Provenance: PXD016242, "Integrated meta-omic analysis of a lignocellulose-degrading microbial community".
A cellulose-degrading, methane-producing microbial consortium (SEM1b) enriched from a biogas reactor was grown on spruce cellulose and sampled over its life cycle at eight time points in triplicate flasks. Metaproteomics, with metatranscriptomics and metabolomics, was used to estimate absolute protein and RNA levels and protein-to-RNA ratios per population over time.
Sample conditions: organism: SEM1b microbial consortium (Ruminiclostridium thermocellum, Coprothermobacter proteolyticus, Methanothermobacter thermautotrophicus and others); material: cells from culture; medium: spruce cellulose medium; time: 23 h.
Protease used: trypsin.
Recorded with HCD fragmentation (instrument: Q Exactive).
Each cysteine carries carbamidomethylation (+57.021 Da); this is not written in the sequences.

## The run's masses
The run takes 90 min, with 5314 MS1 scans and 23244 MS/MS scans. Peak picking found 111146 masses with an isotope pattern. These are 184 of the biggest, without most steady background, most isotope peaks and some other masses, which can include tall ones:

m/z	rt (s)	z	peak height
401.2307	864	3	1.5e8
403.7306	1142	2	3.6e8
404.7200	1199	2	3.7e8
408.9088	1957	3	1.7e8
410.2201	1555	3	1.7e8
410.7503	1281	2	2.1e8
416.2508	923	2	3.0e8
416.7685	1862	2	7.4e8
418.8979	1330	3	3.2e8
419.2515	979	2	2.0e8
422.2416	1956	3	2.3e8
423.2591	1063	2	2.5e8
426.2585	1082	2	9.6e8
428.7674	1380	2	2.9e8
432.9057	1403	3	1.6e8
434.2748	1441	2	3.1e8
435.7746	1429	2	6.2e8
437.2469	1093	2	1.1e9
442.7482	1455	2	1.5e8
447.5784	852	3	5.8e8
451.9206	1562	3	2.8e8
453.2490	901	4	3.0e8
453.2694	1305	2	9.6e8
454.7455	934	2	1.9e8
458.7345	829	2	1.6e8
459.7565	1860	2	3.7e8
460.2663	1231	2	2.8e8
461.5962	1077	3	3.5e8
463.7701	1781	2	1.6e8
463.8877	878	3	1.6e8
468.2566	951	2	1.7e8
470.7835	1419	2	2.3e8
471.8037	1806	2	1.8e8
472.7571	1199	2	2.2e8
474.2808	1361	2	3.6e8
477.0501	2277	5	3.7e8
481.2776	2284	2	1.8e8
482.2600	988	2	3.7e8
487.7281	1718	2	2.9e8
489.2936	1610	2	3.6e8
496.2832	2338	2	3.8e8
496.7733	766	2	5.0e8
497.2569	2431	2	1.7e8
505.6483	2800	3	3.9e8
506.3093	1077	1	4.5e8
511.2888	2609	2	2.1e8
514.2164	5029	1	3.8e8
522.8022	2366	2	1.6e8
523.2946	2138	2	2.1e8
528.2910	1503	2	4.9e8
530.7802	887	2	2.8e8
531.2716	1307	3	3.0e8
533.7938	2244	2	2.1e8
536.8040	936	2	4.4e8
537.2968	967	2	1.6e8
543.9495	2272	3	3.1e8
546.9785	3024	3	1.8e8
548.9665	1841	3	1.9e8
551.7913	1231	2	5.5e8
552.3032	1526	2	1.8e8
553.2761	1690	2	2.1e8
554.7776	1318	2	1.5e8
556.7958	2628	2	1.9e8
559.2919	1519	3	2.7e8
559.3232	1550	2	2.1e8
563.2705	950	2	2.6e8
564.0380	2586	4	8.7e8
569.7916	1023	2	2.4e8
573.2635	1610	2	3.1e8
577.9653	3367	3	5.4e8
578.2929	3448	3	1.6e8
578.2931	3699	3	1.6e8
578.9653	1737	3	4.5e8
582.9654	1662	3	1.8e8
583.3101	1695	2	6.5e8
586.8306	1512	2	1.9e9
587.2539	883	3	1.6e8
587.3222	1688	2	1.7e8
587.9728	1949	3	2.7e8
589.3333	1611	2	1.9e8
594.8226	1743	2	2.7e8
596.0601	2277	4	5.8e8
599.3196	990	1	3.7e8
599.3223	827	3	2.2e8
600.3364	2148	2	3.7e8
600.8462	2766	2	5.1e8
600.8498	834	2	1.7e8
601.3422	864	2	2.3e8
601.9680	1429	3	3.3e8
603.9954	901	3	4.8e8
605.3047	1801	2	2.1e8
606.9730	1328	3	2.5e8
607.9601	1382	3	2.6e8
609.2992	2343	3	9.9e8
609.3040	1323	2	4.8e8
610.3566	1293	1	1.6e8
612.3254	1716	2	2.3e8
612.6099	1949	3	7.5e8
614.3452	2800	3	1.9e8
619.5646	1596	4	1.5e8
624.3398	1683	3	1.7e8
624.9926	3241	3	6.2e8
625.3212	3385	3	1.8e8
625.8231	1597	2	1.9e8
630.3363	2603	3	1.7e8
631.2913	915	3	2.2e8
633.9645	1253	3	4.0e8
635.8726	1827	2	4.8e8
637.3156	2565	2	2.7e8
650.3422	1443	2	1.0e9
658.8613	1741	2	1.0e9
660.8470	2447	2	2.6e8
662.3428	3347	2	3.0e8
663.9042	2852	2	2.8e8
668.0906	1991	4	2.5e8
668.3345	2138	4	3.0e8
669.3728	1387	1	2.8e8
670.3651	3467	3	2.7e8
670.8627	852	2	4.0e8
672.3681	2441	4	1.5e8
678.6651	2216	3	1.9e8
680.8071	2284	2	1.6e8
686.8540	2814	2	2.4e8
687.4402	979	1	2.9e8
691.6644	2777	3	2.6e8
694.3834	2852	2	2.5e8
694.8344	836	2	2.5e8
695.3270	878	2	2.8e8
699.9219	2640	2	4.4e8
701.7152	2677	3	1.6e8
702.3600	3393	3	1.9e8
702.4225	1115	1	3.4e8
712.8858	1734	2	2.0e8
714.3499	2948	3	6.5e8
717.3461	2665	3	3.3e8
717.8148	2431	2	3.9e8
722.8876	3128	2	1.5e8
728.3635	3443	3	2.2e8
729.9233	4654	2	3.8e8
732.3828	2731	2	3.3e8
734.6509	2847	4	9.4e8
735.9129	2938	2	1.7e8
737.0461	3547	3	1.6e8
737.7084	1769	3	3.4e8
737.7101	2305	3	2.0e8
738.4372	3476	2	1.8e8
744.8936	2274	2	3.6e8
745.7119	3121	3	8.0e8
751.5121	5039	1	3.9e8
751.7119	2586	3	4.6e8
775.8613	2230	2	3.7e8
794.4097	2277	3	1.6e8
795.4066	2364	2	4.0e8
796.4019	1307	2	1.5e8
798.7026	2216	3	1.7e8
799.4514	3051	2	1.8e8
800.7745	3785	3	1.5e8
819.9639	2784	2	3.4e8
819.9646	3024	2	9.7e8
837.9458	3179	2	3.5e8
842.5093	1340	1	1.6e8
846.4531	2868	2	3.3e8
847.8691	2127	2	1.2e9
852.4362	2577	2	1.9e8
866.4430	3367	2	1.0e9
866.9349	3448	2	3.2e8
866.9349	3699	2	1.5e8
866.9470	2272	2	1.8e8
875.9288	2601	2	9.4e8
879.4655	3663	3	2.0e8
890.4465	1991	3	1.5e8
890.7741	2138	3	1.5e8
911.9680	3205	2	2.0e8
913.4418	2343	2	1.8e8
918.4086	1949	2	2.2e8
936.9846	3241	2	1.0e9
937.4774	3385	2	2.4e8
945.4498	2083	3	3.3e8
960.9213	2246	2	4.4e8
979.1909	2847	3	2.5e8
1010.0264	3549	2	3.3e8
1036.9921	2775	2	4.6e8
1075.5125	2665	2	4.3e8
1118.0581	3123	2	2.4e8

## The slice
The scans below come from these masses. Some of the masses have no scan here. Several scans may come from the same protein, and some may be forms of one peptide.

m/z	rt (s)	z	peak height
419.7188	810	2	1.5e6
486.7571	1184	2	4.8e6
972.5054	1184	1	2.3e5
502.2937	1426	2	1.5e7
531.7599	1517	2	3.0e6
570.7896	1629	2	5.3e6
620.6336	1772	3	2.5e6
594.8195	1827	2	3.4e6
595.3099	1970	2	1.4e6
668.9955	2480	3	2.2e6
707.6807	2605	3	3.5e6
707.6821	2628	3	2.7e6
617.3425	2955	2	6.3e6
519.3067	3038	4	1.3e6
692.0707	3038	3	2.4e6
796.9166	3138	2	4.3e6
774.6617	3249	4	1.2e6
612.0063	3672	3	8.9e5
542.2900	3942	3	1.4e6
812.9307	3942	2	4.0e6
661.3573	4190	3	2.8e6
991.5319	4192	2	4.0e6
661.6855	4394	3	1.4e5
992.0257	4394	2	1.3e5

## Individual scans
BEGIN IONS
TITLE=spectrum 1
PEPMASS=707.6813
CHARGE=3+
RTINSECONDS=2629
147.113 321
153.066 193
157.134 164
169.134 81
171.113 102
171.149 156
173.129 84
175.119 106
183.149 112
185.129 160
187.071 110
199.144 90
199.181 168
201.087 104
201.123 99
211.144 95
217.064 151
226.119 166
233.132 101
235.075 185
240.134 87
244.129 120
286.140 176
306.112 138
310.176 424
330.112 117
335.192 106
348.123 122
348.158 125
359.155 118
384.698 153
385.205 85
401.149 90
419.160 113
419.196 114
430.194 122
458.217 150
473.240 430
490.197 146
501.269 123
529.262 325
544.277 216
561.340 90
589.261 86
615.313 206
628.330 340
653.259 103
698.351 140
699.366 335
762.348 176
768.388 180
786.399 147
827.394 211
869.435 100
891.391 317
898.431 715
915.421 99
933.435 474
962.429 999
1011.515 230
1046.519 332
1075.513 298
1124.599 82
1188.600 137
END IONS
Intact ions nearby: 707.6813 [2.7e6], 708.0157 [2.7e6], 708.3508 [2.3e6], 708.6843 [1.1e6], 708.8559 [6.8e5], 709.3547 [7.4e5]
Interpretation: DKDAVVASM[Oxidation]LIAEM[Oxidation]AAYYK
ID confidence: near certain
Source protein: Phosphoglucomutase (Cthe_1265, A3DEW8, Acetivibrio thermocellus)
Peaks accounted for: y8 at 962.429, y8-CH4SO at 898.431, b9 at 933.435, y3 at 473.240, y2 at 310.176, b6 at 628.330, b7 at 699.366, b10 at 1046.519, b5 at 529.262, y1 at 147.113, y7 at 891.391, y9 at 1075.513, y9-CH4SO at 1011.515, y4 at 544.277, y7-CH4SO at 827.394, y5 at 615.313, SM[Oxidation] internal at 235.075, b8-H2O at 768.388, DAV internal at 286.140, y6 at 762.348, b2-H2O at 226.119, IA-CO internal at 157.134, IA internal at 185.129, VV-CO internal at 171.149, b8-H2O++ at 384.698, SM[Oxidation]-H2O internal at 217.064, b9-H2O++ at 458.217, b8 at 786.399, y6-CH4SO at 698.351, ASM[Oxidation] internal at 306.112, y10 at 1188.600, SM[Oxidation]L internal at 348.158, a5 at 501.269, b4 at 430.194, AEM[Oxidation] internal at 348.123, b2 at 244.129, b3 at 359.155, AEM[Oxidation]-H2O internal at 330.112, ASM[Oxidation]L internal at 419.196, AEM[Oxidation]A internal at 419.160, DA internal at 187.071, AE internal at 201.087, AV internal at 171.113, b9-CH4SO at 869.435, b9-H2O at 915.421, VV internal at 199.144, DAVV internal at 385.205, y10-CH4SO at 1124.599

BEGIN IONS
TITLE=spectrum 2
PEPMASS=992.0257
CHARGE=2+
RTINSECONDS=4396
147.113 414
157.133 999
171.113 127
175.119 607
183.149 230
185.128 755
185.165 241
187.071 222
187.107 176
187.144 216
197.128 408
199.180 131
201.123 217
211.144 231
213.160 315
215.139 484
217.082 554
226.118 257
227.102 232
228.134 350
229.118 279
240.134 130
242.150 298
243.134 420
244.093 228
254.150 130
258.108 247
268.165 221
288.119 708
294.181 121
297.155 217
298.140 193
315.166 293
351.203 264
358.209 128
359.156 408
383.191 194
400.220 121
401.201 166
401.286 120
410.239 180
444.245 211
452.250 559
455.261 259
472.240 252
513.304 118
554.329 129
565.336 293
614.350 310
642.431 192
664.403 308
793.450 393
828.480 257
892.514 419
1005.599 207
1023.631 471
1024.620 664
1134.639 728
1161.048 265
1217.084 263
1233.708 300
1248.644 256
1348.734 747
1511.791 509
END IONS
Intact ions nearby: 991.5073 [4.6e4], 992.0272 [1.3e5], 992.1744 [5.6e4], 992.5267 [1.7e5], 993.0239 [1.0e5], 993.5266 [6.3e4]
Interpretation: AITDAYN[Deamidated]VELVEVLTGFK
ID confidence: near certain
Source protein: Phosphoglucomutase (Cthe_1265, A3DEW8, Acetivibrio thermocellus)
Peaks accounted for: a2 at 157.133, b2 at 185.128, y12 at 1348.734, y10 at 1134.639, TDA internal at 288.119, y4 at 452.250, y13 at 1511.791, y8 at 892.514, y1 at 147.113, y7 at 793.450, y6 at 664.403, y11 at 1233.708, y5 at 565.336, y3 at 351.203, b5 at 472.240, b3-H2O at 268.165, a5 at 444.245, y9 at 1005.599, b4-H2O at 383.191, b4 at 401.201, y2 at 294.181

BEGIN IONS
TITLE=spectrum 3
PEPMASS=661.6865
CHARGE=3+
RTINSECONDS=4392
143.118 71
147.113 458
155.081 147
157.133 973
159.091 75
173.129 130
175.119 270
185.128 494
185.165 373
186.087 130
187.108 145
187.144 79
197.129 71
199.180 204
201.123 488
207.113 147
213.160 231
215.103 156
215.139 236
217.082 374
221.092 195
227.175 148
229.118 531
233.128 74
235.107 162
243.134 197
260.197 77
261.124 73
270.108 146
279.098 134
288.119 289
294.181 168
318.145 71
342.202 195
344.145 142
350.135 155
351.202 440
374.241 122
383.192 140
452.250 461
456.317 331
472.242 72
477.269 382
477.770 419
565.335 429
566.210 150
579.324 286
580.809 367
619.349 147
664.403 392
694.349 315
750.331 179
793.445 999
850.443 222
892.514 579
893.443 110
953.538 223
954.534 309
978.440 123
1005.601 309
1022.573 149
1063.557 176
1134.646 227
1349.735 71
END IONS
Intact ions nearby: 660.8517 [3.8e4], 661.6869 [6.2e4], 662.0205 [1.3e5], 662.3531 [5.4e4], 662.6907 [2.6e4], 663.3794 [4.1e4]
Same neutral mass as scan 2, at another charge and at about the same time. Shared peaks include that scan's y3, y4, y5, y6, y7, y8, y9 and y10.
Interpretation: AITDAYN[Deamidated]VELVEVLTGFK
ID confidence: very likely
Source protein: Phosphoglucomutase (Cthe_1265, A3DEW8, Acetivibrio thermocellus)
Peaks accounted for: y7 at 793.445, a2 at 157.133, y8 at 892.514, b2 at 185.128, y4 at 452.250, y1 at 147.113, y3 at 351.202, y5 at 565.335, y6 at 664.403, y9 at 1005.601, TDA internal at 288.119, y10 at 1134.646, VEL internal at 342.202, b7 at 750.331, y2 at 294.181, DAY internal at 350.135, TDA-H2O internal at 270.108, N[Deamidated]VE internal at 344.145, b4-H2O at 383.192, b9 at 978.440, b5 at 472.242

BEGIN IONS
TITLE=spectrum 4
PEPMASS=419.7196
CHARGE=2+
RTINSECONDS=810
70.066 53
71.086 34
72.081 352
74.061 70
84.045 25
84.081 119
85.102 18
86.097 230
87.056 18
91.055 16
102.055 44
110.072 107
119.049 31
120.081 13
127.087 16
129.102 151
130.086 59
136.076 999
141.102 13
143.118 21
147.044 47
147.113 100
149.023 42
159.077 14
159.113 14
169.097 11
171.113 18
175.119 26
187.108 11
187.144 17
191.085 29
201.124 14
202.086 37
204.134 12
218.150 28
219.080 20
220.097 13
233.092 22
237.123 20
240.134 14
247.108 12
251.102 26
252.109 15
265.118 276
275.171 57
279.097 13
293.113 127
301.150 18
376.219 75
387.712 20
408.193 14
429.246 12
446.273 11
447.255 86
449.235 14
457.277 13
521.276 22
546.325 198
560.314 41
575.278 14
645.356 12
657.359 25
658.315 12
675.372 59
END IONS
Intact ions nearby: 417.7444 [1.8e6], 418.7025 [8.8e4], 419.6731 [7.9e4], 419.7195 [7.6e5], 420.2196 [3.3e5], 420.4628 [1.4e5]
Interpretation: YEVATGAK
ID confidence: near certain
Source protein: Phosphoglucomutase (Cthe_1265, A3DEW8, Acetivibrio thermocellus)
Peaks accounted for: imm. Y at 136.076, imm. V at 72.081, a2 at 265.118, y6 at 546.325, y1-H2O at 129.102, b2 at 293.113, imm. K-NH3 at 84.081, y1 at 147.113, y5 at 447.255, y4 at 376.219, imm. T at 74.061, y1-NH3 at 130.086, y7 at 675.372, y3 at 275.171, imm. E at 102.055, y2 at 218.150, y7-H2O at 657.359, imm. E-H2O at 84.045, VA-CO internal at 143.118, ATGA internal at 301.150, VA internal at 171.113, y2-NH3 at 201.124, TG internal at 159.077, y5-H2O at 429.246

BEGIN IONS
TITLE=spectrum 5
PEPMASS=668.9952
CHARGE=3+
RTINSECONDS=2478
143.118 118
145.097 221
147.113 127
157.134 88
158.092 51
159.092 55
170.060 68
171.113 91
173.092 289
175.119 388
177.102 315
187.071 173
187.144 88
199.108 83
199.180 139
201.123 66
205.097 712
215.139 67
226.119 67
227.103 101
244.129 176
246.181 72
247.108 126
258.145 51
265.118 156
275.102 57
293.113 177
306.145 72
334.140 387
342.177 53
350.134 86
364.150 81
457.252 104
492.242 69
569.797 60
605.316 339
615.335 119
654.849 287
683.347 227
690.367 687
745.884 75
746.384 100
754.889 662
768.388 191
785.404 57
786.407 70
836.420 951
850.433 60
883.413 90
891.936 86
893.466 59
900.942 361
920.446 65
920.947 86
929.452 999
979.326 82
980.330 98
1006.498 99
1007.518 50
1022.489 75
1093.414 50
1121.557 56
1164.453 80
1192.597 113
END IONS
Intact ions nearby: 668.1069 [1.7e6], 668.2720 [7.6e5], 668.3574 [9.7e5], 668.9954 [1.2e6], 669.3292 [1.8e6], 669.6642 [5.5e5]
Interpretation: FGEYEAVAVRDYLTSER
ID confidence: near certain
Source protein: Phosphoglucomutase (Cthe_1265, A3DEW8, Acetivibrio thermocellus)
Peaks accounted for: y16++ at 929.452, y14++ at 836.420, b2 at 205.097, y12++ at 690.367, y13++ at 754.889, y1 at 175.119, b3 at 334.140, y15++ at 900.942, a2 at 177.102, y11++ at 654.849, y6 at 768.388, EY internal at 293.113, GE internal at 187.071, EY-CO internal at 265.118, AV-CO internal at 143.118, y10-NH3 at 1192.597, y13-H2O++ iso1 at 746.384, AV internal at 171.113, y7 at 883.413, LT-CO internal at 187.144, y15-H2O++ at 891.936, GEY internal at 350.134, y16-NH3++ at 920.947, YEA internal at 364.150, y8-NH3 at 1022.489, y13-H2O++ at 745.884, a3 at 306.145, y4 at 492.242, LT internal at 215.139, y16-H2O++ at 920.446, y9++ at 569.797, EY-H2O internal at 275.102, y9-NH3 at 1121.557, y1-NH3 at 158.092

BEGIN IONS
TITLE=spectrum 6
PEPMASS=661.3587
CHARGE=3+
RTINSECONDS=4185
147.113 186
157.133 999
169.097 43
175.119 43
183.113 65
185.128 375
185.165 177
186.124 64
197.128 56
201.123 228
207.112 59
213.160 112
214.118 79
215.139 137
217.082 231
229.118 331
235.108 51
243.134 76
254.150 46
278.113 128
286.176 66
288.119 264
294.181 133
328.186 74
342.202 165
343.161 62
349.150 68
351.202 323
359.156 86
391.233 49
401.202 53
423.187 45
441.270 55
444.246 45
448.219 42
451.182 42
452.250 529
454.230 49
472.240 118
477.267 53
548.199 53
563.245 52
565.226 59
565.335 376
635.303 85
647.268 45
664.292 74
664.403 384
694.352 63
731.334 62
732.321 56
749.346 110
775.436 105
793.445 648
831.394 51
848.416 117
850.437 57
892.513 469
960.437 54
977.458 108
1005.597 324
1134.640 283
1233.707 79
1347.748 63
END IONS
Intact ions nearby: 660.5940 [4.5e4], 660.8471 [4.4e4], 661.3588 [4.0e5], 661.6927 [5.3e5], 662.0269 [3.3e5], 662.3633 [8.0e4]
Compared with scan 2, the neutral mass is about 0.98 Da lighter. The peaks in common include scan 2's y4, y5, y6, y7, y8, y9, y10 and y11. Shifted by that mass: that scan's y12 to 1347.748.
Interpretation: AITDAYNVELVEVLTGFK
ID confidence: near certain
Source protein: Phosphoglucomutase (Cthe_1265, A3DEW8, Acetivibrio thermocellus)
Peaks accounted for: a2 at 157.133, y7 at 793.445, y4 at 452.250, y8 at 892.513, y6 at 664.403, y5 at 565.335, b2 at 185.128, VE internal at 229.118, y9 at 1005.597, y3 at 351.202, y10 at 1134.640, TDA internal at 288.119, TD internal at 217.082, VE-CO internal at 201.123, y1 at 147.113, LV-CO internal at 185.165, VEL internal at 342.202, IT internal at 215.139, y2 at 294.181, YN internal at 278.113, b5 at 472.240, b8 at 848.416, LV internal at 213.160, b7 at 749.346, b9 at 977.458, y7-H2O at 775.436, b6 at 635.303, NV internal at 214.118, y11 at 1233.707, EL internal at 243.134, VEV internal at 328.186, AYN internal at 349.150, b3 at 286.176, NV-CO internal at 186.124, y12 at 1347.748, b7-H2O at 731.334, NVE internal at 343.161, AY-CO internal at 207.112, b7-NH3 at 732.321, IT-H2O internal at 197.128, VELV internal at 441.270, b9-NH3 at 960.437, b4 at 401.202, AY internal at 235.108, b8-NH3 at 831.394, b5-H2O at 454.230, a5 at 444.246, TDAY internal at 451.182, AYNV internal at 448.219

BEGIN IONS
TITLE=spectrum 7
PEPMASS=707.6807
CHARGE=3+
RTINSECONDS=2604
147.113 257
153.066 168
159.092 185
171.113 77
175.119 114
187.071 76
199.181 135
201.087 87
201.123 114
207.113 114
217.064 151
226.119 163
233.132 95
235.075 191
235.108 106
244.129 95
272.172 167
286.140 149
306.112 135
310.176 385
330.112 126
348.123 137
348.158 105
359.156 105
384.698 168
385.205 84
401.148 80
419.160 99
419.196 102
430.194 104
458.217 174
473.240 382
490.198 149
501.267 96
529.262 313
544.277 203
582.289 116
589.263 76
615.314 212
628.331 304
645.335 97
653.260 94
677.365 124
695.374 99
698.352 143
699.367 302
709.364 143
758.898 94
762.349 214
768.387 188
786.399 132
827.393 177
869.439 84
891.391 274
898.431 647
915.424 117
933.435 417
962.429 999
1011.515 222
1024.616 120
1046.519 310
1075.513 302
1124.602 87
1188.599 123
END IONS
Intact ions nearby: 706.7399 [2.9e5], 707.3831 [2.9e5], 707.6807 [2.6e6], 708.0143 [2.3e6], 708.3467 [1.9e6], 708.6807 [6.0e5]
Same precursor as scan 1 and at about the same time. The peaks in common include scan 1's y3, y4, y5, y6, y7, y8, y9 and y10.
Interpretation: DKDAVVASM[Oxidation]LIAEM[Oxidation]AAYYK
ID confidence: near certain
Source protein: Phosphoglucomutase (Cthe_1265, A3DEW8, Acetivibrio thermocellus)
Peaks accounted for: y8 at 962.429, y8-CH4SO at 898.431, b9 at 933.435, y2 at 310.176, y3 at 473.240, b5 at 529.262, b10 at 1046.519, b6 at 628.331, b7 at 699.367, y9 at 1075.513, y7 at 891.391, y1 at 147.113, y9-CH4SO at 1011.515, y6 at 762.349, y5 at 615.314, y4 at 544.277, SM[Oxidation] internal at 235.075, b8-H2O at 768.387, y7-CH4SO at 827.393, b9-H2O++ at 458.217, b8-H2O++ at 384.698, b2-H2O at 226.119, SM[Oxidation]-H2O internal at 217.064, DAV internal at 286.140, y6-CH4SO at 698.352, AEM[Oxidation] internal at 348.123, ASM[Oxidation] internal at 306.112, b8 at 786.399, AEM[Oxidation]-H2O internal at 330.112, y10 at 1188.599, b9-H2O at 915.424, AY-CO internal at 207.113, AY internal at 235.108, b3 at 359.156, SM[Oxidation]L internal at 348.158, b4 at 430.194, ASM[Oxidation]L internal at 419.196, AEM[Oxidation]A internal at 419.160, a5 at 501.267, b2 at 244.129, AE internal at 201.087, y10-CH4SO at 1124.602, DAVV internal at 385.205, b9-CH4SO at 869.439, AV internal at 171.113, DA internal at 187.071

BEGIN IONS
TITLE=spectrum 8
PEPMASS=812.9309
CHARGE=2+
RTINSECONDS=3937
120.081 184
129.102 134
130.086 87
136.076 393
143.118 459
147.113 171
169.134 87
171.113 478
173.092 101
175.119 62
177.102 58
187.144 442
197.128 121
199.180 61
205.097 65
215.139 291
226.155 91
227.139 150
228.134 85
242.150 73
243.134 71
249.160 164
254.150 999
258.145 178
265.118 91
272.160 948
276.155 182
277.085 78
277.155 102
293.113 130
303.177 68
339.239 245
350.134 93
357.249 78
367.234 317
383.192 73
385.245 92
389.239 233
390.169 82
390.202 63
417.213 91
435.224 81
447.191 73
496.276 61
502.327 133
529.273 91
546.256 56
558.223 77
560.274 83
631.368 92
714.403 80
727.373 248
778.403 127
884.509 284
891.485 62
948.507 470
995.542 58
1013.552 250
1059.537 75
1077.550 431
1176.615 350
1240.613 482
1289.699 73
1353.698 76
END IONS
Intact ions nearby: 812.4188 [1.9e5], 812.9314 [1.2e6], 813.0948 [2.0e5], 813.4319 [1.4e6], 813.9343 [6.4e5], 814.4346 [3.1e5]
Interpretation: GLTLYEGLM[Oxidation]ELLEK
ID confidence: near certain
Source protein: Phosphoglucomutase (Cthe_1265, A3DEW8, Acetivibrio thermocellus)
Peaks accounted for: b3-H2O at 254.150, b3 at 272.160, y10 at 1240.613, b2 at 171.113, y8 at 948.507, a2 at 143.118, LT-CO internal at 187.144, y9 at 1077.550, imm. Y at 136.076, y10-CH4SO at 1176.615, b4-H2O at 367.234, LT internal at 215.139, y8-CH4SO at 884.509, y9-CH4SO at 1013.552, y3 at 389.239, y2 at 276.155, y2-H2O at 258.145, y1 at 147.113, LY-CO internal at 249.160, y1-H2O at 129.102, y4 at 502.327, YE internal at 293.113, y6 at 778.403, LT-H2O internal at 197.128, LY internal at 277.155, YEG internal at 350.134, b4 at 385.245, y5 at 631.368, YE-CO internal at 265.118, y1-NH3 at 130.086, LM[Oxidation]E internal at 390.169, y6-CH4SO at 714.403, M[Oxidation]E internal at 277.085, a4 at 357.249, y11 at 1353.698, y9-H2O at 1059.537, y11-CH4SO at 1289.699, EGLM[Oxidation] internal at 447.191, EL internal at 243.134, y7 at 891.485

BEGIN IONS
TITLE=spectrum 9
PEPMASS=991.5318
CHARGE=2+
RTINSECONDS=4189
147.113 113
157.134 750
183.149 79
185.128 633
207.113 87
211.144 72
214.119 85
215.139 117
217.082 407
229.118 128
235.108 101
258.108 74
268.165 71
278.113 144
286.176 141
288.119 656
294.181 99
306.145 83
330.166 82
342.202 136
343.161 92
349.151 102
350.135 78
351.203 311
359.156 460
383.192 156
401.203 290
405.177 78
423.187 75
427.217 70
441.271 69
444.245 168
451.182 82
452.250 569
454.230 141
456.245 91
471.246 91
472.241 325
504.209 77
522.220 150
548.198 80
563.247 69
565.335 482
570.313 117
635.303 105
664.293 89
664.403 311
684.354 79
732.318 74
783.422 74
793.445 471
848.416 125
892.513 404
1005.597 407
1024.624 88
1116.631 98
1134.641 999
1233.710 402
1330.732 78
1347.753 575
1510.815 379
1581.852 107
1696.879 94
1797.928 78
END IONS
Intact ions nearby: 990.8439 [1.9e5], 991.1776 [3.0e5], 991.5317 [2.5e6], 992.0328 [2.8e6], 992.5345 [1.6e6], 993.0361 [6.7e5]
The same neutral mass as scan 6, at another charge and at about the same time. The peaks in common include scan 6's y5, y6, y7, y8, y9, y10, y11 and y12.
Interpretation: AITDAYNVELVEVLTGFK
ID confidence: near certain
Source protein: Phosphoglucomutase (Cthe_1265, A3DEW8, Acetivibrio thermocellus)
Peaks accounted for: y10 at 1134.641, a2 at 157.134, TDA internal at 288.119, b2 at 185.128, y12 at 1347.753, y4 at 452.250, y5 at 565.335, y7 at 793.445, y9 at 1005.597, TD internal at 217.082, y8 at 892.513, y11 at 1233.710, y13 at 1510.815, b5 at 472.241, y3 at 351.203, y6 at 664.403, b4 at 401.203, a5 at 444.245, b4-H2O at 383.192, YN internal at 278.113, b5-H2O at 454.230, b3 at 286.176, VEL internal at 342.202, VE internal at 229.118, b8 at 848.416, IT internal at 215.139, y1 at 147.113, y14 at 1581.852, b6 at 635.303, AYN internal at 349.151, AY internal at 235.108, y2 at 294.181, y10-H2O at 1116.631, y15 at 1696.879, NVE internal at 343.161, NVEL internal at 456.245, ELVE internal at 471.246, AY-CO internal at 207.113, NV internal at 214.119, TGF internal at 306.145, ITD internal at 330.166, TDAY internal at 451.182, y16 at 1797.928, DAY internal at 350.135, y12-NH3 at 1330.732, b7-NH3 at 732.318, b3-H2O at 268.165, VELV internal at 441.271

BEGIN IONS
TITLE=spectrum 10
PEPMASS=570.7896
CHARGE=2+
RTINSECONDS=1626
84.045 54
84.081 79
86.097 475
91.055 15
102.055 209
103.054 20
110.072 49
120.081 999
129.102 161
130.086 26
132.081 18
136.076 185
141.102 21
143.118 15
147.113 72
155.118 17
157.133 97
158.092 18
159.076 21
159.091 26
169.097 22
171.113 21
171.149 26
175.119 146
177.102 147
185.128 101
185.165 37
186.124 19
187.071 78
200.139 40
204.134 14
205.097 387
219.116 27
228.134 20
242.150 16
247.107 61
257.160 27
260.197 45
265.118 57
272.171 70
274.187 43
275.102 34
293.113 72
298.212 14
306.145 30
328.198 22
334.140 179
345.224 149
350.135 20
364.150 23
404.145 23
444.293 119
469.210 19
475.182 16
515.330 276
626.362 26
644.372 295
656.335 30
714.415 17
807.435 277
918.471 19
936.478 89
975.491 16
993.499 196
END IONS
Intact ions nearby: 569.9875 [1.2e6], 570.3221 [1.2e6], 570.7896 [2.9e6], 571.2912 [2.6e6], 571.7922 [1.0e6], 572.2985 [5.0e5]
Against scan 5, the neutral mass is about 864.40 Da lighter. Shared peaks include scan 5's b2, b3 and y1.
Interpretation: FGEYEAVAVR
ID confidence: near certain
Source protein: Phosphoglucomutase (Cthe_1265, A3DEW8, Acetivibrio thermocellus)
Peaks accounted for: imm. F at 120.081, b2 at 205.097, y6 at 644.372, y7 at 807.435, y5 at 515.330, imm. E at 102.055, y9 at 993.499, imm. Y at 136.076, b3 at 334.140, y3 at 345.224, a2 at 177.102, y1 at 175.119, y4 at 444.293, y8 at 936.478, GE internal at 187.071, EY internal at 293.113, EY-CO internal at 265.118, imm. E-H2O at 84.045, y2 at 274.187, EY-H2O internal at 275.102, a3 at 306.145, y2-NH3 at 257.160, y6-H2O at 626.362, YEA internal at 364.150, y3-NH3 at 328.198, AV internal at 171.113, GE-CO internal at 159.076, GEY internal at 350.135, y8-H2O at 918.471, y1-NH3 at 158.092, AVA internal at 242.150, y9-H2O at 975.491, AV-CO internal at 143.118

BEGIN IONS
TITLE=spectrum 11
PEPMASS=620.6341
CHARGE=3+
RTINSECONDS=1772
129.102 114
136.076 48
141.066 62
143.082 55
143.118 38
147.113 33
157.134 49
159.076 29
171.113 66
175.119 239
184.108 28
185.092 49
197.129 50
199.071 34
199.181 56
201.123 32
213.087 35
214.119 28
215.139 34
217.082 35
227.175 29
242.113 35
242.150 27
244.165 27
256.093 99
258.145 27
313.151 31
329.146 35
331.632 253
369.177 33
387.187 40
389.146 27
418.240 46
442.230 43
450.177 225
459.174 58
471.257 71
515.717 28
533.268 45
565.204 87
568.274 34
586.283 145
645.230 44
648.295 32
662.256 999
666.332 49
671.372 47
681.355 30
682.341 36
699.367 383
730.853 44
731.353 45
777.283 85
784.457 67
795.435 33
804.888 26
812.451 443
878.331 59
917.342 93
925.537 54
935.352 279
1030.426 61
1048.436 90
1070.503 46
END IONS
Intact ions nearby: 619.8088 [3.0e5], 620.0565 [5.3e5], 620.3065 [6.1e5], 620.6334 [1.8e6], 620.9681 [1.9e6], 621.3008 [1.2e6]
Interpretation: KENVDLIIGTDPDCDR
ID confidence: near certain
Source protein: Phosphoglucomutase (Cthe_1265, A3DEW8, Acetivibrio thermocellus)
Peaks accounted for: y5 at 662.256, b7 at 812.451, b6 at 699.367, y8 at 935.352, y5++ at 331.632, y1 at 175.119, y3 at 450.177, b5 at 586.283, y8-H2O at 917.342, y9 at 1048.436, y4 at 565.204, y6 at 777.283, b4 at 471.257, a7 at 784.457, IG internal at 171.113, GT-H2O internal at 141.066, y9-H2O at 1030.426, y7 at 878.331, y8-H2O++ at 459.174, LI-CO internal at 199.181, b8 at 925.537, DP-CO internal at 185.092, a6 at 671.372, y5-NH3 at 645.230, NVDL internal at 442.230, IGTD internal at 387.187, IG-CO internal at 143.118, b6-NH3 at 682.341, NVD internal at 329.146, DP internal at 213.087, TD internal at 217.082, b5-H2O at 568.274, TD-H2O internal at 199.071, b6-H2O at 681.355, GT internal at 159.076, LI internal at 227.175, NV internal at 214.119, y9-H2O++ at 515.717, b2 at 258.145, y6++ at 389.146

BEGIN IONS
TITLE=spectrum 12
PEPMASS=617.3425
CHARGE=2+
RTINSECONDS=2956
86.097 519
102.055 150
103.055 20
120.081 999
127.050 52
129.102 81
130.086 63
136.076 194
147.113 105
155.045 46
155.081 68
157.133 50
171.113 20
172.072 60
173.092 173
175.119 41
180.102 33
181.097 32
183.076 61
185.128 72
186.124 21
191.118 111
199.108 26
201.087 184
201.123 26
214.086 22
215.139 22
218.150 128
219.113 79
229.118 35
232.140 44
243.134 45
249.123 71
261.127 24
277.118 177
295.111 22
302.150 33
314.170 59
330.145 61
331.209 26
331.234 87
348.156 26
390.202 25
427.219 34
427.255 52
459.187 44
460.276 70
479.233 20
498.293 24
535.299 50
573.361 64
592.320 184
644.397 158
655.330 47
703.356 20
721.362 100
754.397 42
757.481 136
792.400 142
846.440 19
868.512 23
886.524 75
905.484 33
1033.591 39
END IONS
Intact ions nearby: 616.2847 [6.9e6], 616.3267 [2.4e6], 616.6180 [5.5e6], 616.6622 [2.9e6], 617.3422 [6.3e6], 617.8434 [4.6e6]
Interpretation: EAFELAIELAK
ID confidence: near certain
Source protein: Phosphoglucomutase (Cthe_1265, A3DEW8, Acetivibrio thermocellus)
Peaks accounted for: imm. F at 120.081, imm. L/I at 86.097, b2 at 201.087, FE internal at 277.118, a2 at 173.092, y6 at 644.397, a1 at 102.055, y7 at 757.481, y2 at 218.150, AF-CO internal at 191.118, y1 at 147.113, y3 at 331.234, y1-H2O at 129.102, AF internal at 219.113, y8 at 886.524, LA internal at 185.128, FE-CO internal at 249.123, y4 at 460.276, y5 at 573.361, y1-NH3 at 130.086, b3-H2O at 330.145, b2-H2O at 183.076, ELA internal at 314.170, ELAI internal at 427.255, LA-CO internal at 157.133, EL internal at 243.134, b4-H2O at 459.187, y9 at 1033.591, y2-NH3 at 201.123, b3 at 348.156, FEL internal at 390.202, y8-H2O at 868.512, EL-CO internal at 215.139

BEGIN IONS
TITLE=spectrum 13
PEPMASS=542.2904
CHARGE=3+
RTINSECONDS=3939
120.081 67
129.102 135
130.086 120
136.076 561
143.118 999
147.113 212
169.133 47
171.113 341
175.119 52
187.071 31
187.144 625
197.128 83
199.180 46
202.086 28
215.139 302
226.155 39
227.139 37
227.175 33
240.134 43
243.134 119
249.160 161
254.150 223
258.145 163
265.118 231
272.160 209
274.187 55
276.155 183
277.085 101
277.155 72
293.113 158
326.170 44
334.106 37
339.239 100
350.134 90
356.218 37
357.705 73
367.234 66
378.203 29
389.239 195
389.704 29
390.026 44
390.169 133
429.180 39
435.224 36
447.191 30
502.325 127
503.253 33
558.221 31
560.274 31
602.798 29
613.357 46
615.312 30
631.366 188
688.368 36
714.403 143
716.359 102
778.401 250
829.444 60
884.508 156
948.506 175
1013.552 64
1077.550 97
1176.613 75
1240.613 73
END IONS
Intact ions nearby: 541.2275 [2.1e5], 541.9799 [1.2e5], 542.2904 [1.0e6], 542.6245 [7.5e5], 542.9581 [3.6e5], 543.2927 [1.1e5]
Same neutral mass as scan 8, in a different charge state and at about the same time. The peaks in common include that scan's y2, y3, y4, y5, y6, y8, y9 and y10.
Interpretation: GLTLYEGLM[Oxidation]ELLEK
ID confidence: near certain
Source protein: Phosphoglucomutase (Cthe_1265, A3DEW8, Acetivibrio thermocellus)
Peaks accounted for: a2 at 143.118, LT-CO internal at 187.144, imm. Y at 136.076, b2 at 171.113, LT internal at 215.139, y6 at 778.401, YE-CO internal at 265.118, b3-H2O at 254.150, y1 at 147.113, b3 at 272.160, y3 at 389.239, y5 at 631.366, y2 at 276.155, y8 at 948.506, y2-H2O at 258.145, LY-CO internal at 249.160, YE internal at 293.113, y8-CH4SO at 884.508, y6-CH4SO at 714.403, y1-H2O at 129.102, LM[Oxidation]E internal at 390.169, y4 at 502.325, y1-NH3 at 130.086, EL internal at 243.134, b7-H2O at 716.359, M[Oxidation]E internal at 277.085, y9 at 1077.550, YEG internal at 350.134, LT-H2O internal at 197.128, y10-CH4SO at 1176.613, y6-CH4SO++ at 357.705, y10 at 1240.613, LY internal at 277.155, b4-H2O at 367.234, y9-CH4SO at 1013.552, b8-H2O at 829.444, LL-CO internal at 199.180, y5-H2O at 613.357, ELL internal at 356.218, LL internal at 227.175, LM[Oxidation]EL internal at 503.253, EG internal at 187.071, EGLM[Oxidation] internal at 447.191, TLY internal at 378.203, y6++ at 389.704

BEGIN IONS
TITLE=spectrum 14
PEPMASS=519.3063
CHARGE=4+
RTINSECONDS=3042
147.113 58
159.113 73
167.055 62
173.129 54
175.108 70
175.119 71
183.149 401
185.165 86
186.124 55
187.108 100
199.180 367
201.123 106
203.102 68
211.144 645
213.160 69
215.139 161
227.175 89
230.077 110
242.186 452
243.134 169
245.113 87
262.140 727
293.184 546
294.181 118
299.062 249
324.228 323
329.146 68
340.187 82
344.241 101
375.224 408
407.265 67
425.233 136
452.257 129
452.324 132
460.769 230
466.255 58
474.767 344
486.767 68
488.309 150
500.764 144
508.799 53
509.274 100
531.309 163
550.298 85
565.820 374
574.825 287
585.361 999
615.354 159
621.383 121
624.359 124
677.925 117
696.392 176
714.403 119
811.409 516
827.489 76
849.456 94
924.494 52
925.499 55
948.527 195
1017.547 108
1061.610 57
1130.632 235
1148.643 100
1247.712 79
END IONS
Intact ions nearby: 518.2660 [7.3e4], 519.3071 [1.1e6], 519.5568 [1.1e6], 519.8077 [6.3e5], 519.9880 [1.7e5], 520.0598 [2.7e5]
Interpretation: LKHLQDNVLSVIEPLLKD
ID confidence: near certain
Source protein: Phosphoglucomutase (Cthe_1265, A3DEW8, Acetivibrio thermocellus)
Peaks accounted for: y5 at 585.361, y2 at 262.140, PL internal at 211.144, y5++ at 293.184, b2 at 242.186, y3 at 375.224, PL-CO internal at 183.149, b10-H2O++ at 565.820, LL-CO internal at 199.180, b8++ at 474.767, PLL internal at 324.228, b10++ at 574.825, b10-H2O at 1130.632, b8 at 948.527, y6-H2O at 696.392, IE internal at 243.134, b9++ at 531.309, IE-CO internal at 215.139, b11-H2O++ at 615.354, y4 at 488.309, b7++ at 425.233, PLLK internal at 452.324, b11++ at 624.359, y6 at 714.403, DN internal at 230.077, LS internal at 201.123, b10 at 1148.643, SV internal at 187.108, b7 at 849.456, LL internal at 227.175, y2-NH3 at 245.113, VL-CO internal at 185.165, IEP internal at 340.187, b11 at 1247.712, y7 at 827.489, SV-CO internal at 159.113, VL internal at 213.160, DNV internal at 329.146, b8-NH3++ at 466.255, b9 at 1061.610, LS-CO internal at 173.129

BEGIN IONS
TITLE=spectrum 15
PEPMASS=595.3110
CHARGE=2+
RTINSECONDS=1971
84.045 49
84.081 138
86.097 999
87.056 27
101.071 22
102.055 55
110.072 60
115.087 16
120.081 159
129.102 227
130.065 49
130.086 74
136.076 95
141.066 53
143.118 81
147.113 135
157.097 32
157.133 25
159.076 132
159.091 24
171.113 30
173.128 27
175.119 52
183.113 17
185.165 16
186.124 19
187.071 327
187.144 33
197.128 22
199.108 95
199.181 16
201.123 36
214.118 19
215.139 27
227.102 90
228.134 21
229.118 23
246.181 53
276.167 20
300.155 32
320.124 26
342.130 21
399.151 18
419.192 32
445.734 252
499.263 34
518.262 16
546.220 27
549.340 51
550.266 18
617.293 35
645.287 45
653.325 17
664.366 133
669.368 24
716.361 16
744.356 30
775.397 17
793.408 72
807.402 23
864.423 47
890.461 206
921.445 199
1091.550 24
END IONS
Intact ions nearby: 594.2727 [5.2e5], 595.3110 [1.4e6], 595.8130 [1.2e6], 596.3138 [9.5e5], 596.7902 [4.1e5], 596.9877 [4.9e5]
Interpretation: GELPEN[Deamidated]GFVVK
ID confidence: near certain
Source protein: Phosphoglucomutase (Cthe_1265, A3DEW8, Acetivibrio thermocellus)
Peaks accounted for: imm. L/I at 86.097, b2 at 187.071, y8++ at 445.734, y1-H2O at 129.102, y8 at 890.461, imm. F at 120.081, imm. K-NH3 at 84.081, y1 at 147.113, y6 at 664.366, a2 at 159.076, PE-CO internal at 199.108, PE internal at 227.102, y1-NH3 at 130.086, y7 at 793.408, imm. E at 102.055, y2 at 246.181, y5 at 549.340, imm. E-H2O at 84.045, PEN[Deamidated]GFV internal at 645.287, N[Deamidated]GFV internal at 419.192, b3 at 300.155, PEN[Deamidated]GF internal at 546.220, N[Deamidated]GF internal at 320.124, PEN[Deamidated] internal at 342.130, PEN[Deamidated]G internal at 399.151, y7-H2O at 775.397

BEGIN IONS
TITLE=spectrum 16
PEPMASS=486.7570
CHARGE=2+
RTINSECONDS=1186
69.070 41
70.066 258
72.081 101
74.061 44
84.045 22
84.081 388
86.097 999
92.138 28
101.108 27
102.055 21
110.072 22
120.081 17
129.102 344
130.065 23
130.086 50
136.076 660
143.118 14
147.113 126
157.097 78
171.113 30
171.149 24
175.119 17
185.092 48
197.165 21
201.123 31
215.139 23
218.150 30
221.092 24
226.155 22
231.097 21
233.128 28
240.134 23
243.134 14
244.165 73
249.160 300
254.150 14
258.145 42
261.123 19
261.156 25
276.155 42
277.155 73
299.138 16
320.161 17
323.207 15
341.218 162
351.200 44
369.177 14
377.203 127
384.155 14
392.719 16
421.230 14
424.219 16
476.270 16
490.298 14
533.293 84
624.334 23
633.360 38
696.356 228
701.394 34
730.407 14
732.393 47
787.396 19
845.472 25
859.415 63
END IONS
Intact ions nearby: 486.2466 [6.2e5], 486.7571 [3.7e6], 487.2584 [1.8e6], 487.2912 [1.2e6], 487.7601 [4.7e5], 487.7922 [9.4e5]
Interpretation: IYYGVTEK
ID confidence: near certain
Source protein: Phosphoglucomutase (Cthe_1265, A3DEW8, Acetivibrio thermocellus)
Peaks accounted for: imm. L/I at 86.097, imm. Y at 136.076, imm. K-NH3 at 84.081, y1-H2O at 129.102, a2 at 249.160, y6 at 696.356, y3 at 377.203, y1 at 147.113, imm. V at 72.081, y5 at 533.293, GV internal at 157.097, b2 at 277.155, y7 at 859.415, y1-NH3 at 130.086, imm. T at 74.061, y2 at 276.155, y2-H2O at 258.145, VT internal at 201.123, imm. K at 101.108, YG internal at 221.092, imm. E-H2O at 84.045, imm. E at 102.055, TE internal at 231.097, YGV internal at 320.161, y4 at 476.270, YYG internal at 384.155

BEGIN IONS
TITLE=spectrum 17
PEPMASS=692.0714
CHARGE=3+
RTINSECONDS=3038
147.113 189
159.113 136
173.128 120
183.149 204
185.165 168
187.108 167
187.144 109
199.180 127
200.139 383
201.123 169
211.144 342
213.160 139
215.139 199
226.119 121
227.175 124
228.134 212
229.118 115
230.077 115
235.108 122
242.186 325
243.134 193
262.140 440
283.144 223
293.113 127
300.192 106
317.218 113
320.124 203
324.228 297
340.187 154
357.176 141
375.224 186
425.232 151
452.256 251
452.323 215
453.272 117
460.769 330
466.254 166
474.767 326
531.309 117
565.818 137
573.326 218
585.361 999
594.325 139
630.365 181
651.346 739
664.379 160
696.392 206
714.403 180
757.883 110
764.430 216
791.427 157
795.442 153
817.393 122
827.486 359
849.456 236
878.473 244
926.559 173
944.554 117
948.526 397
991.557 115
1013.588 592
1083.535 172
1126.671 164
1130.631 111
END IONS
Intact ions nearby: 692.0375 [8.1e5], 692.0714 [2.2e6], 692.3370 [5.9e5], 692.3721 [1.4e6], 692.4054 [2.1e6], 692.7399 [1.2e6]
The same neutral mass as scan 14, at another charge and at about the same time. The peaks in common include that scan's b8, b8++, b9++, y2, y3, y5, y6 and y7.
Interpretation: LKHLQDNVLSVIEPLLKD
ID confidence: near certain
Source protein: Phosphoglucomutase (Cthe_1265, A3DEW8, Acetivibrio thermocellus)
Peaks accounted for: y5 at 585.361, y9 at 1013.588, y2 at 262.140, b8 at 948.526, y7 at 827.486, b8++ at 474.767, b2 at 242.186, PLL internal at 324.228, b7 at 849.456, PLLK internal at 452.323, y6-H2O at 696.392, y3 at 375.224, y6 at 714.403, y8 at 926.559, b8-NH3++ at 466.254, y10 at 1126.671, IEP internal at 340.187, b7++ at 425.232, LQD internal at 357.176, b10-H2O++ at 565.818, b9++ at 531.309, IEPL internal at 453.272, b10-H2O at 1130.631, VLS internal at 300.192

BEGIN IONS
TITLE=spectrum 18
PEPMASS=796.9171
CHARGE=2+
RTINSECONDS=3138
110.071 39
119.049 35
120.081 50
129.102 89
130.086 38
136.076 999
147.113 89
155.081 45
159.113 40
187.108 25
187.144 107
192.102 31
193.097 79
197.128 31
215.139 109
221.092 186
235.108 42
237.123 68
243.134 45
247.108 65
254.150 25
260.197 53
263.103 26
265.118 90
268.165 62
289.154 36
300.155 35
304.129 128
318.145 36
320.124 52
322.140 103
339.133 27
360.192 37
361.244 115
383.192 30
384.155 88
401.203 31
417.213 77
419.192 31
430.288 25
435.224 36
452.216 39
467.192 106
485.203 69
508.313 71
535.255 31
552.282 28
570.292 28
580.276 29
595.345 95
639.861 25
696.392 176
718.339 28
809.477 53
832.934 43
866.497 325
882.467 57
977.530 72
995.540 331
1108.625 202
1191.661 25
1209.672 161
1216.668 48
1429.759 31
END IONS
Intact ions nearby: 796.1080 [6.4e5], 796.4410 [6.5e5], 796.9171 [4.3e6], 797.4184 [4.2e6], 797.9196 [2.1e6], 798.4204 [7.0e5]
Interpretation: YGYTLEGITSFTLK
ID confidence: near certain
Source protein: Phosphoglucomutase (Cthe_1265, A3DEW8, Acetivibrio thermocellus)
Peaks accounted for: imm. Y at 136.076, y9 at 995.540, y8 at 866.497, y10 at 1108.625, b2 at 221.092, y6 at 696.392, y11 at 1209.672, GYT-H2O internal at 304.129, y3 at 361.244, TL internal at 215.139, TL-CO internal at 187.144, b4-H2O at 467.192, GYT internal at 322.140, y5 at 595.345, YT internal at 265.118, y1-H2O at 129.102, y1 at 147.113, b3 at 384.155, a2 at 193.097, y9-H2O at 977.530, y4 at 508.313, b4 at 485.203, YT-CO internal at 237.123, YT-H2O internal at 247.108, y2 at 260.197, y7 at 809.477, imm. F at 120.081, LE internal at 243.134, SF internal at 235.108, y1-NH3 at 130.086, GYTL internal at 435.224, LEG internal at 300.155, TL-H2O internal at 197.128, y13 at 1429.759, TLEG internal at 401.203, b5-H2O at 580.276, y11-H2O at 1191.661

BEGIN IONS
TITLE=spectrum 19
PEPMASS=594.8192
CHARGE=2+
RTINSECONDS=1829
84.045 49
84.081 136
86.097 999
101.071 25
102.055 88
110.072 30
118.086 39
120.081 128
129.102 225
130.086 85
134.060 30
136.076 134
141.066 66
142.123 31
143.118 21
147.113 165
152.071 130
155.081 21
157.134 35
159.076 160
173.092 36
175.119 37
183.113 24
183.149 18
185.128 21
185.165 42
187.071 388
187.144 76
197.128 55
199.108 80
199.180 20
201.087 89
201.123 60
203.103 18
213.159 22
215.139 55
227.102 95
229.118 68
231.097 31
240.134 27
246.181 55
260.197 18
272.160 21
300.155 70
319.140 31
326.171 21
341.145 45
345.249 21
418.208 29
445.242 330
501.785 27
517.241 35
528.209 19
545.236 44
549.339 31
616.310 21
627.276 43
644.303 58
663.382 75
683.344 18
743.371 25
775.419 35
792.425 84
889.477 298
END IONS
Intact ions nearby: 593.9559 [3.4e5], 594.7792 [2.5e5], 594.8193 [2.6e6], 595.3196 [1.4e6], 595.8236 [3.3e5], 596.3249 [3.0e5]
Relative to scan 15, this peptide measures about 0.98 Da lighter. Recurring here: scan 15's b2, b3, y1, y2 and y5. Shifted by that mass, divided by the ion's charge: that scan's y6 to 663.382, y7 to 792.425, y8 to 889.477, y8++ to 445.242.
Interpretation: GELPENGFVVK
ID confidence: near certain
Source protein: Phosphoglucomutase (Cthe_1265, A3DEW8, Acetivibrio thermocellus)
Peaks accounted for: imm. L/I at 86.097, b2 at 187.071, y8++ at 445.242, y8 at 889.477, y1-H2O at 129.102, y1 at 147.113, a2 at 159.076, imm. K-NH3 at 84.081, imm. F at 120.081, PE internal at 227.102, imm. E at 102.055, y1-NH3 at 130.086, y7 at 792.425, PE-CO internal at 199.108, y6 at 663.382, b3 at 300.155, PENGFV internal at 644.303, y2 at 246.181, imm. E-H2O at 84.045, PEN internal at 341.145, PENGF internal at 545.236, NGF internal at 319.140, y5 at 549.339, NGFV internal at 418.208, y9++ at 501.785, y3 at 345.249, a3 at 272.160

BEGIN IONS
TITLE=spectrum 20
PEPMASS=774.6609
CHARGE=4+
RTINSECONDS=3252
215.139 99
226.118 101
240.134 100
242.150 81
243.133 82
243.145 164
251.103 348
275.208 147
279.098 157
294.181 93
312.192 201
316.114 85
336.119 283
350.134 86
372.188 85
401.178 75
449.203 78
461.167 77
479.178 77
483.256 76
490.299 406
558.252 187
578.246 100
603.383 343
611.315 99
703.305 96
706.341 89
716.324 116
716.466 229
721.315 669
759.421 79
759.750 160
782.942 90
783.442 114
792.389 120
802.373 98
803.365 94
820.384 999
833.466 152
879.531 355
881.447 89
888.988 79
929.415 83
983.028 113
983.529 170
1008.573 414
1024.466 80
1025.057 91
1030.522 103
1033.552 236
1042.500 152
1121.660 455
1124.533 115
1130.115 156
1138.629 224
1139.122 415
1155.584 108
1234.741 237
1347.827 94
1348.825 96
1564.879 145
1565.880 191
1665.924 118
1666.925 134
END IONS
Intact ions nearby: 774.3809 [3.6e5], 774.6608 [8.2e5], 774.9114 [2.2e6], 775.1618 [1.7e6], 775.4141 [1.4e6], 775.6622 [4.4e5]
Interpretation: NKEGEYVPLTGNQTGCLLLEYILSQKK
ID confidence: near certain
Source protein: Phosphoglucomutase (Cthe_1265, A3DEW8, Acetivibrio thermocellus)
Peaks accounted for: b7 at 820.384, b6 at 721.315, y9 at 1121.660, y20++ iso1 at 1139.122, y8 at 1008.573, y4 at 490.299, y7 at 879.531, y5 at 603.383, y10 at 1234.741, y18++ at 1033.552, y6 at 716.466, y20++ at 1138.629, PLT internal at 312.192, y13 iso1 at 1565.880, b5 at 558.252, y17++ iso1 at 983.529, b2 at 243.145, y20+++ iso1 at 759.750, y20-NH3++ at 1130.115, y14++ at 833.466, y2 at 275.208, y13 at 1564.879, y14 iso1 at 1666.925, a7 at 792.389, y14 at 1665.924, y13++ iso1 at 783.442, y17++ at 983.028, b9 at 1030.522, b2-NH3 at 226.118, PLTGNQ internal at 611.315, LT internal at 215.139, b7-H2O at 802.373, b6-H2O at 703.305, y11 iso1 at 1348.825, b7-NH3 at 803.365, y11 at 1347.827, PLT-H2O internal at 294.181, y13++ at 782.942, GEY internal at 350.134, b3 at 372.188, EGE internal at 316.114, LE internal at 243.133, y15-NH3++ at 888.988, y20+++ at 759.421, GEYV internal at 449.203, EGEY internal at 479.178, PLTGN internal at 483.256, TGNQ internal at 401.178

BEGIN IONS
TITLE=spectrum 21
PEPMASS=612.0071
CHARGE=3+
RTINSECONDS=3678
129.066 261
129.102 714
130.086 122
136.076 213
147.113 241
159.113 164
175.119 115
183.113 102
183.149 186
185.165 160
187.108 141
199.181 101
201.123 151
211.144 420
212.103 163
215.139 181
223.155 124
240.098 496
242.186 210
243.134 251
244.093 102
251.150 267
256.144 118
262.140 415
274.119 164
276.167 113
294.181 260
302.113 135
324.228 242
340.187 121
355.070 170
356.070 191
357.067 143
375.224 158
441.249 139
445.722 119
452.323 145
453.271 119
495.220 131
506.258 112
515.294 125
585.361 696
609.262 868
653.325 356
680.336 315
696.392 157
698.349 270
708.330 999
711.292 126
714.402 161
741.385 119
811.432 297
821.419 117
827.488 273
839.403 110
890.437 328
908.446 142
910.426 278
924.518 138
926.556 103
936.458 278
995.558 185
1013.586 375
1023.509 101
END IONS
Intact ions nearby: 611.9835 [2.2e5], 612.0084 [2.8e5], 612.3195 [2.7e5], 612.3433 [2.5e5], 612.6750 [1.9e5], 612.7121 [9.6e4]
Compared with scan 17, the neutral mass is about 240.19 Da lighter. Shared peaks include scan 17's y2, y3, y5, y6, y7, y8 and y9. Moved by the same mass: scan 17's b7 to 609.262 (b5 here), b8 to 708.330 (b6 here).
Interpretation: HLQ[Deamidated]DNVLSVIEPLLKD
ID confidence: very likely
Other candidates: HLQDN[Deamidated]VLSVIEPLLKD [long shot]
The peaks do not settle the modification site.
Source protein: Phosphoglucomutase (Cthe_1265, A3DEW8, Acetivibrio thermocellus)
Peaks accounted for (first sequence): b6 at 708.330, b5 at 609.262, y5 at 585.361, y2 at 262.140, y9 at 1013.586, b8-H2O at 890.437, a6 at 680.336, y7 at 827.488, b2 at 251.150, PLL internal at 324.228, y6 at 714.402, y3 at 375.224, y6-H2O at 696.392, PLLK internal at 452.323, b8 at 908.446, b4 at 495.220, a2 at 223.155, IEP internal at 340.187, IEPL internal at 453.271, b8-H2O++ at 445.722, b7 at 821.419, y8 at 926.556

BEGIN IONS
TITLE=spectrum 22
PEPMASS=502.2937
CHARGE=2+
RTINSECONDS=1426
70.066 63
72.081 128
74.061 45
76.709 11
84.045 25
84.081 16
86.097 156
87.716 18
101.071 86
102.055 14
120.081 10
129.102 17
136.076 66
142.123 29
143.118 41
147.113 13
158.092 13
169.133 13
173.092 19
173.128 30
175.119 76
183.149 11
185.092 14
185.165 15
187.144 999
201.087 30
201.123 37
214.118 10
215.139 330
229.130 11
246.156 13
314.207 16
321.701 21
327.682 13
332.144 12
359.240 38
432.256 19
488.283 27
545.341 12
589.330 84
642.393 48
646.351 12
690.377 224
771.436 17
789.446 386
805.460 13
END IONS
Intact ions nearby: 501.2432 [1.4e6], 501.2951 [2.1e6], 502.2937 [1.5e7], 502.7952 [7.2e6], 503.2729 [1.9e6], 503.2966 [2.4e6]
Interpretation: TIVTTELAR
ID confidence: near certain
Source protein: Phosphoglucomutase (Cthe_1265, A3DEW8, Acetivibrio thermocellus)
Peaks accounted for: a2 at 187.144, y7 at 789.446, b2 at 215.139, y6 at 690.377, imm. L/I at 86.097, imm. V at 72.081, y5 at 589.330, y1 at 175.119, a1 at 74.061, y3 at 359.240, VT internal at 201.123, VT-CO internal at 173.128, y4 at 488.283, imm. E-H2O at 84.045, y7-H2O at 771.436, b3 at 314.207, imm. E at 102.055, y1-NH3 at 158.092, y2 at 246.156, TTE internal at 332.144, y2-NH3 at 229.130
Further peaks fit a co-eluting peptide: AEYPLAVSR (2+, m/z 503.27): b2 at 201.087, y4 at 432.256, y5 at 545.341, y6 at 642.393, y7 at 805.460

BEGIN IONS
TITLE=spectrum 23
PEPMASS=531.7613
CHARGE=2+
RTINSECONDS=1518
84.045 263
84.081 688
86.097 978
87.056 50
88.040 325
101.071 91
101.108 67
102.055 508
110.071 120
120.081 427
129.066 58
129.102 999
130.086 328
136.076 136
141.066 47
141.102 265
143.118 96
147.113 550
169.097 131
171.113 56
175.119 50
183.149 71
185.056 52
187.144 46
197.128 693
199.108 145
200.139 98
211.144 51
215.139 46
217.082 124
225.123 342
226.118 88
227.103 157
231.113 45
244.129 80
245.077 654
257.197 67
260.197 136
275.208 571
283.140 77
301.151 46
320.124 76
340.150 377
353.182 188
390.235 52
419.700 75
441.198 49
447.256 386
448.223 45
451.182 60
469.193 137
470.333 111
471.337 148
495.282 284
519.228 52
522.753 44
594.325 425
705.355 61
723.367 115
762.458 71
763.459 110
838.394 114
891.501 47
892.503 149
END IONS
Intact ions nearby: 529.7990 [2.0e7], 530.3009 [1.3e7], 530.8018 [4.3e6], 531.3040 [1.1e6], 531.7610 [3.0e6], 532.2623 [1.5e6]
Interpretation: [Gln->pyro-Glu]-QLDEFGDKK
ID confidence: near certain
Source protein: Phosphoglucomutase (Cthe_1265, A3DEW8, Acetivibrio thermocellus)
Peaks accounted for: y1-H2O at 129.102, imm. L/I at 86.097, a2 at 197.128, imm. K-NH3 at 84.081, DE internal at 245.077, y2 at 275.208, y1 at 147.113, imm. E at 102.055, imm. F at 120.081, y5 at 594.325, y4 at 447.256, b3 at 340.150, b2 at 225.123, y1-NH3 at 130.086, imm. D at 88.040, a1 at 84.045, y6-H2O++ at 353.182, b4 at 469.193, DE-CO internal at 217.082, y6 at 723.367, y7 at 838.394, imm. Q at 101.071, DK internal at 244.129, FGD internal at 320.124, y7++ at 419.700, y2-H2O at 257.197, imm. K at 101.108, y6-H2O at 705.355, b4-H2O at 451.182, y3 at 390.235, a4 at 441.198, GDK internal at 301.151, parent-H2O++ at 522.753

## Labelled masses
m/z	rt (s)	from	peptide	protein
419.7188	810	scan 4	YEVATGAK	Phosphoglucomutase (A3DEW8)
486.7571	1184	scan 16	IYYGVTEK	Phosphoglucomutase (A3DEW8)
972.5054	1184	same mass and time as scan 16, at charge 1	IYYGVTEK	Phosphoglucomutase (A3DEW8)
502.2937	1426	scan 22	TIVTTELAR	Phosphoglucomutase (A3DEW8)
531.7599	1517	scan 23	[Gln->pyro-Glu]-QLDEFGDKK	Phosphoglucomutase (A3DEW8)
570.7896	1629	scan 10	FGEYEAVAVR	Phosphoglucomutase (A3DEW8)
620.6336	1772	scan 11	KENVDLIIGTDPDCDR	Phosphoglucomutase (A3DEW8)
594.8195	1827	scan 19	GELPENGFVVK	Phosphoglucomutase (A3DEW8)
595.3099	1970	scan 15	GELPEN[Deamidated]GFVVK	Phosphoglucomutase (A3DEW8)
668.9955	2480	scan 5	FGEYEAVAVRDYLTSER	Phosphoglucomutase (A3DEW8)
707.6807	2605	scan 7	DKDAVVASM[Oxidation]LIAEM[Oxidation]AAYYK	Phosphoglucomutase (A3DEW8)
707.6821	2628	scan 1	DKDAVVASM[Oxidation]LIAEM[Oxidation]AAYYK	Phosphoglucomutase (A3DEW8)
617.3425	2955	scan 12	EAFELAIELAK	Phosphoglucomutase (A3DEW8)
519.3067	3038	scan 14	LKHLQDNVLSVIEPLLKD	Phosphoglucomutase (A3DEW8)
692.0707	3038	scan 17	LKHLQDNVLSVIEPLLKD	Phosphoglucomutase (A3DEW8)
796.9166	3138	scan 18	YGYTLEGITSFTLK	Phosphoglucomutase (A3DEW8)
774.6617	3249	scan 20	NKEGEYVPLTGNQTGCLLLEYILSQKK	Phosphoglucomutase (A3DEW8)
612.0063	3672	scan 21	HLQ[Deamidated]DNVLSVIEPLLKD (site uncertain)	Phosphoglucomutase (A3DEW8)
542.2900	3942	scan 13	GLTLYEGLM[Oxidation]ELLEK	Phosphoglucomutase (A3DEW8)
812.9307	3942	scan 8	GLTLYEGLM[Oxidation]ELLEK	Phosphoglucomutase (A3DEW8)
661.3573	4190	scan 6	AITDAYNVELVEVLTGFK	Phosphoglucomutase (A3DEW8)
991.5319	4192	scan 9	AITDAYNVELVEVLTGFK	Phosphoglucomutase (A3DEW8)
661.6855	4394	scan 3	AITDAYN[Deamidated]VELVEVLTGFK	Phosphoglucomutase (A3DEW8)
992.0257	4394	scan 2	AITDAYN[Deamidated]VELVEVLTGFK	Phosphoglucomutase (A3DEW8)

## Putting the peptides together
- Scans 1, 2, 3, 4, 5, 6, 7, 8, 9, 10, 11, 12, 13, 14, 15, 16, 17, 18, 19, 20, 21, 22 and 23: 16 peptides of Phosphoglucomutase (Cthe_1265, A3DEW8, Acetivibrio thermocellus). These scans cover residues 282-308, 315-341, 344-381, 389-397, 416-434, 437-464, 487-511, 545-552 and 561-578 of its 578 residues.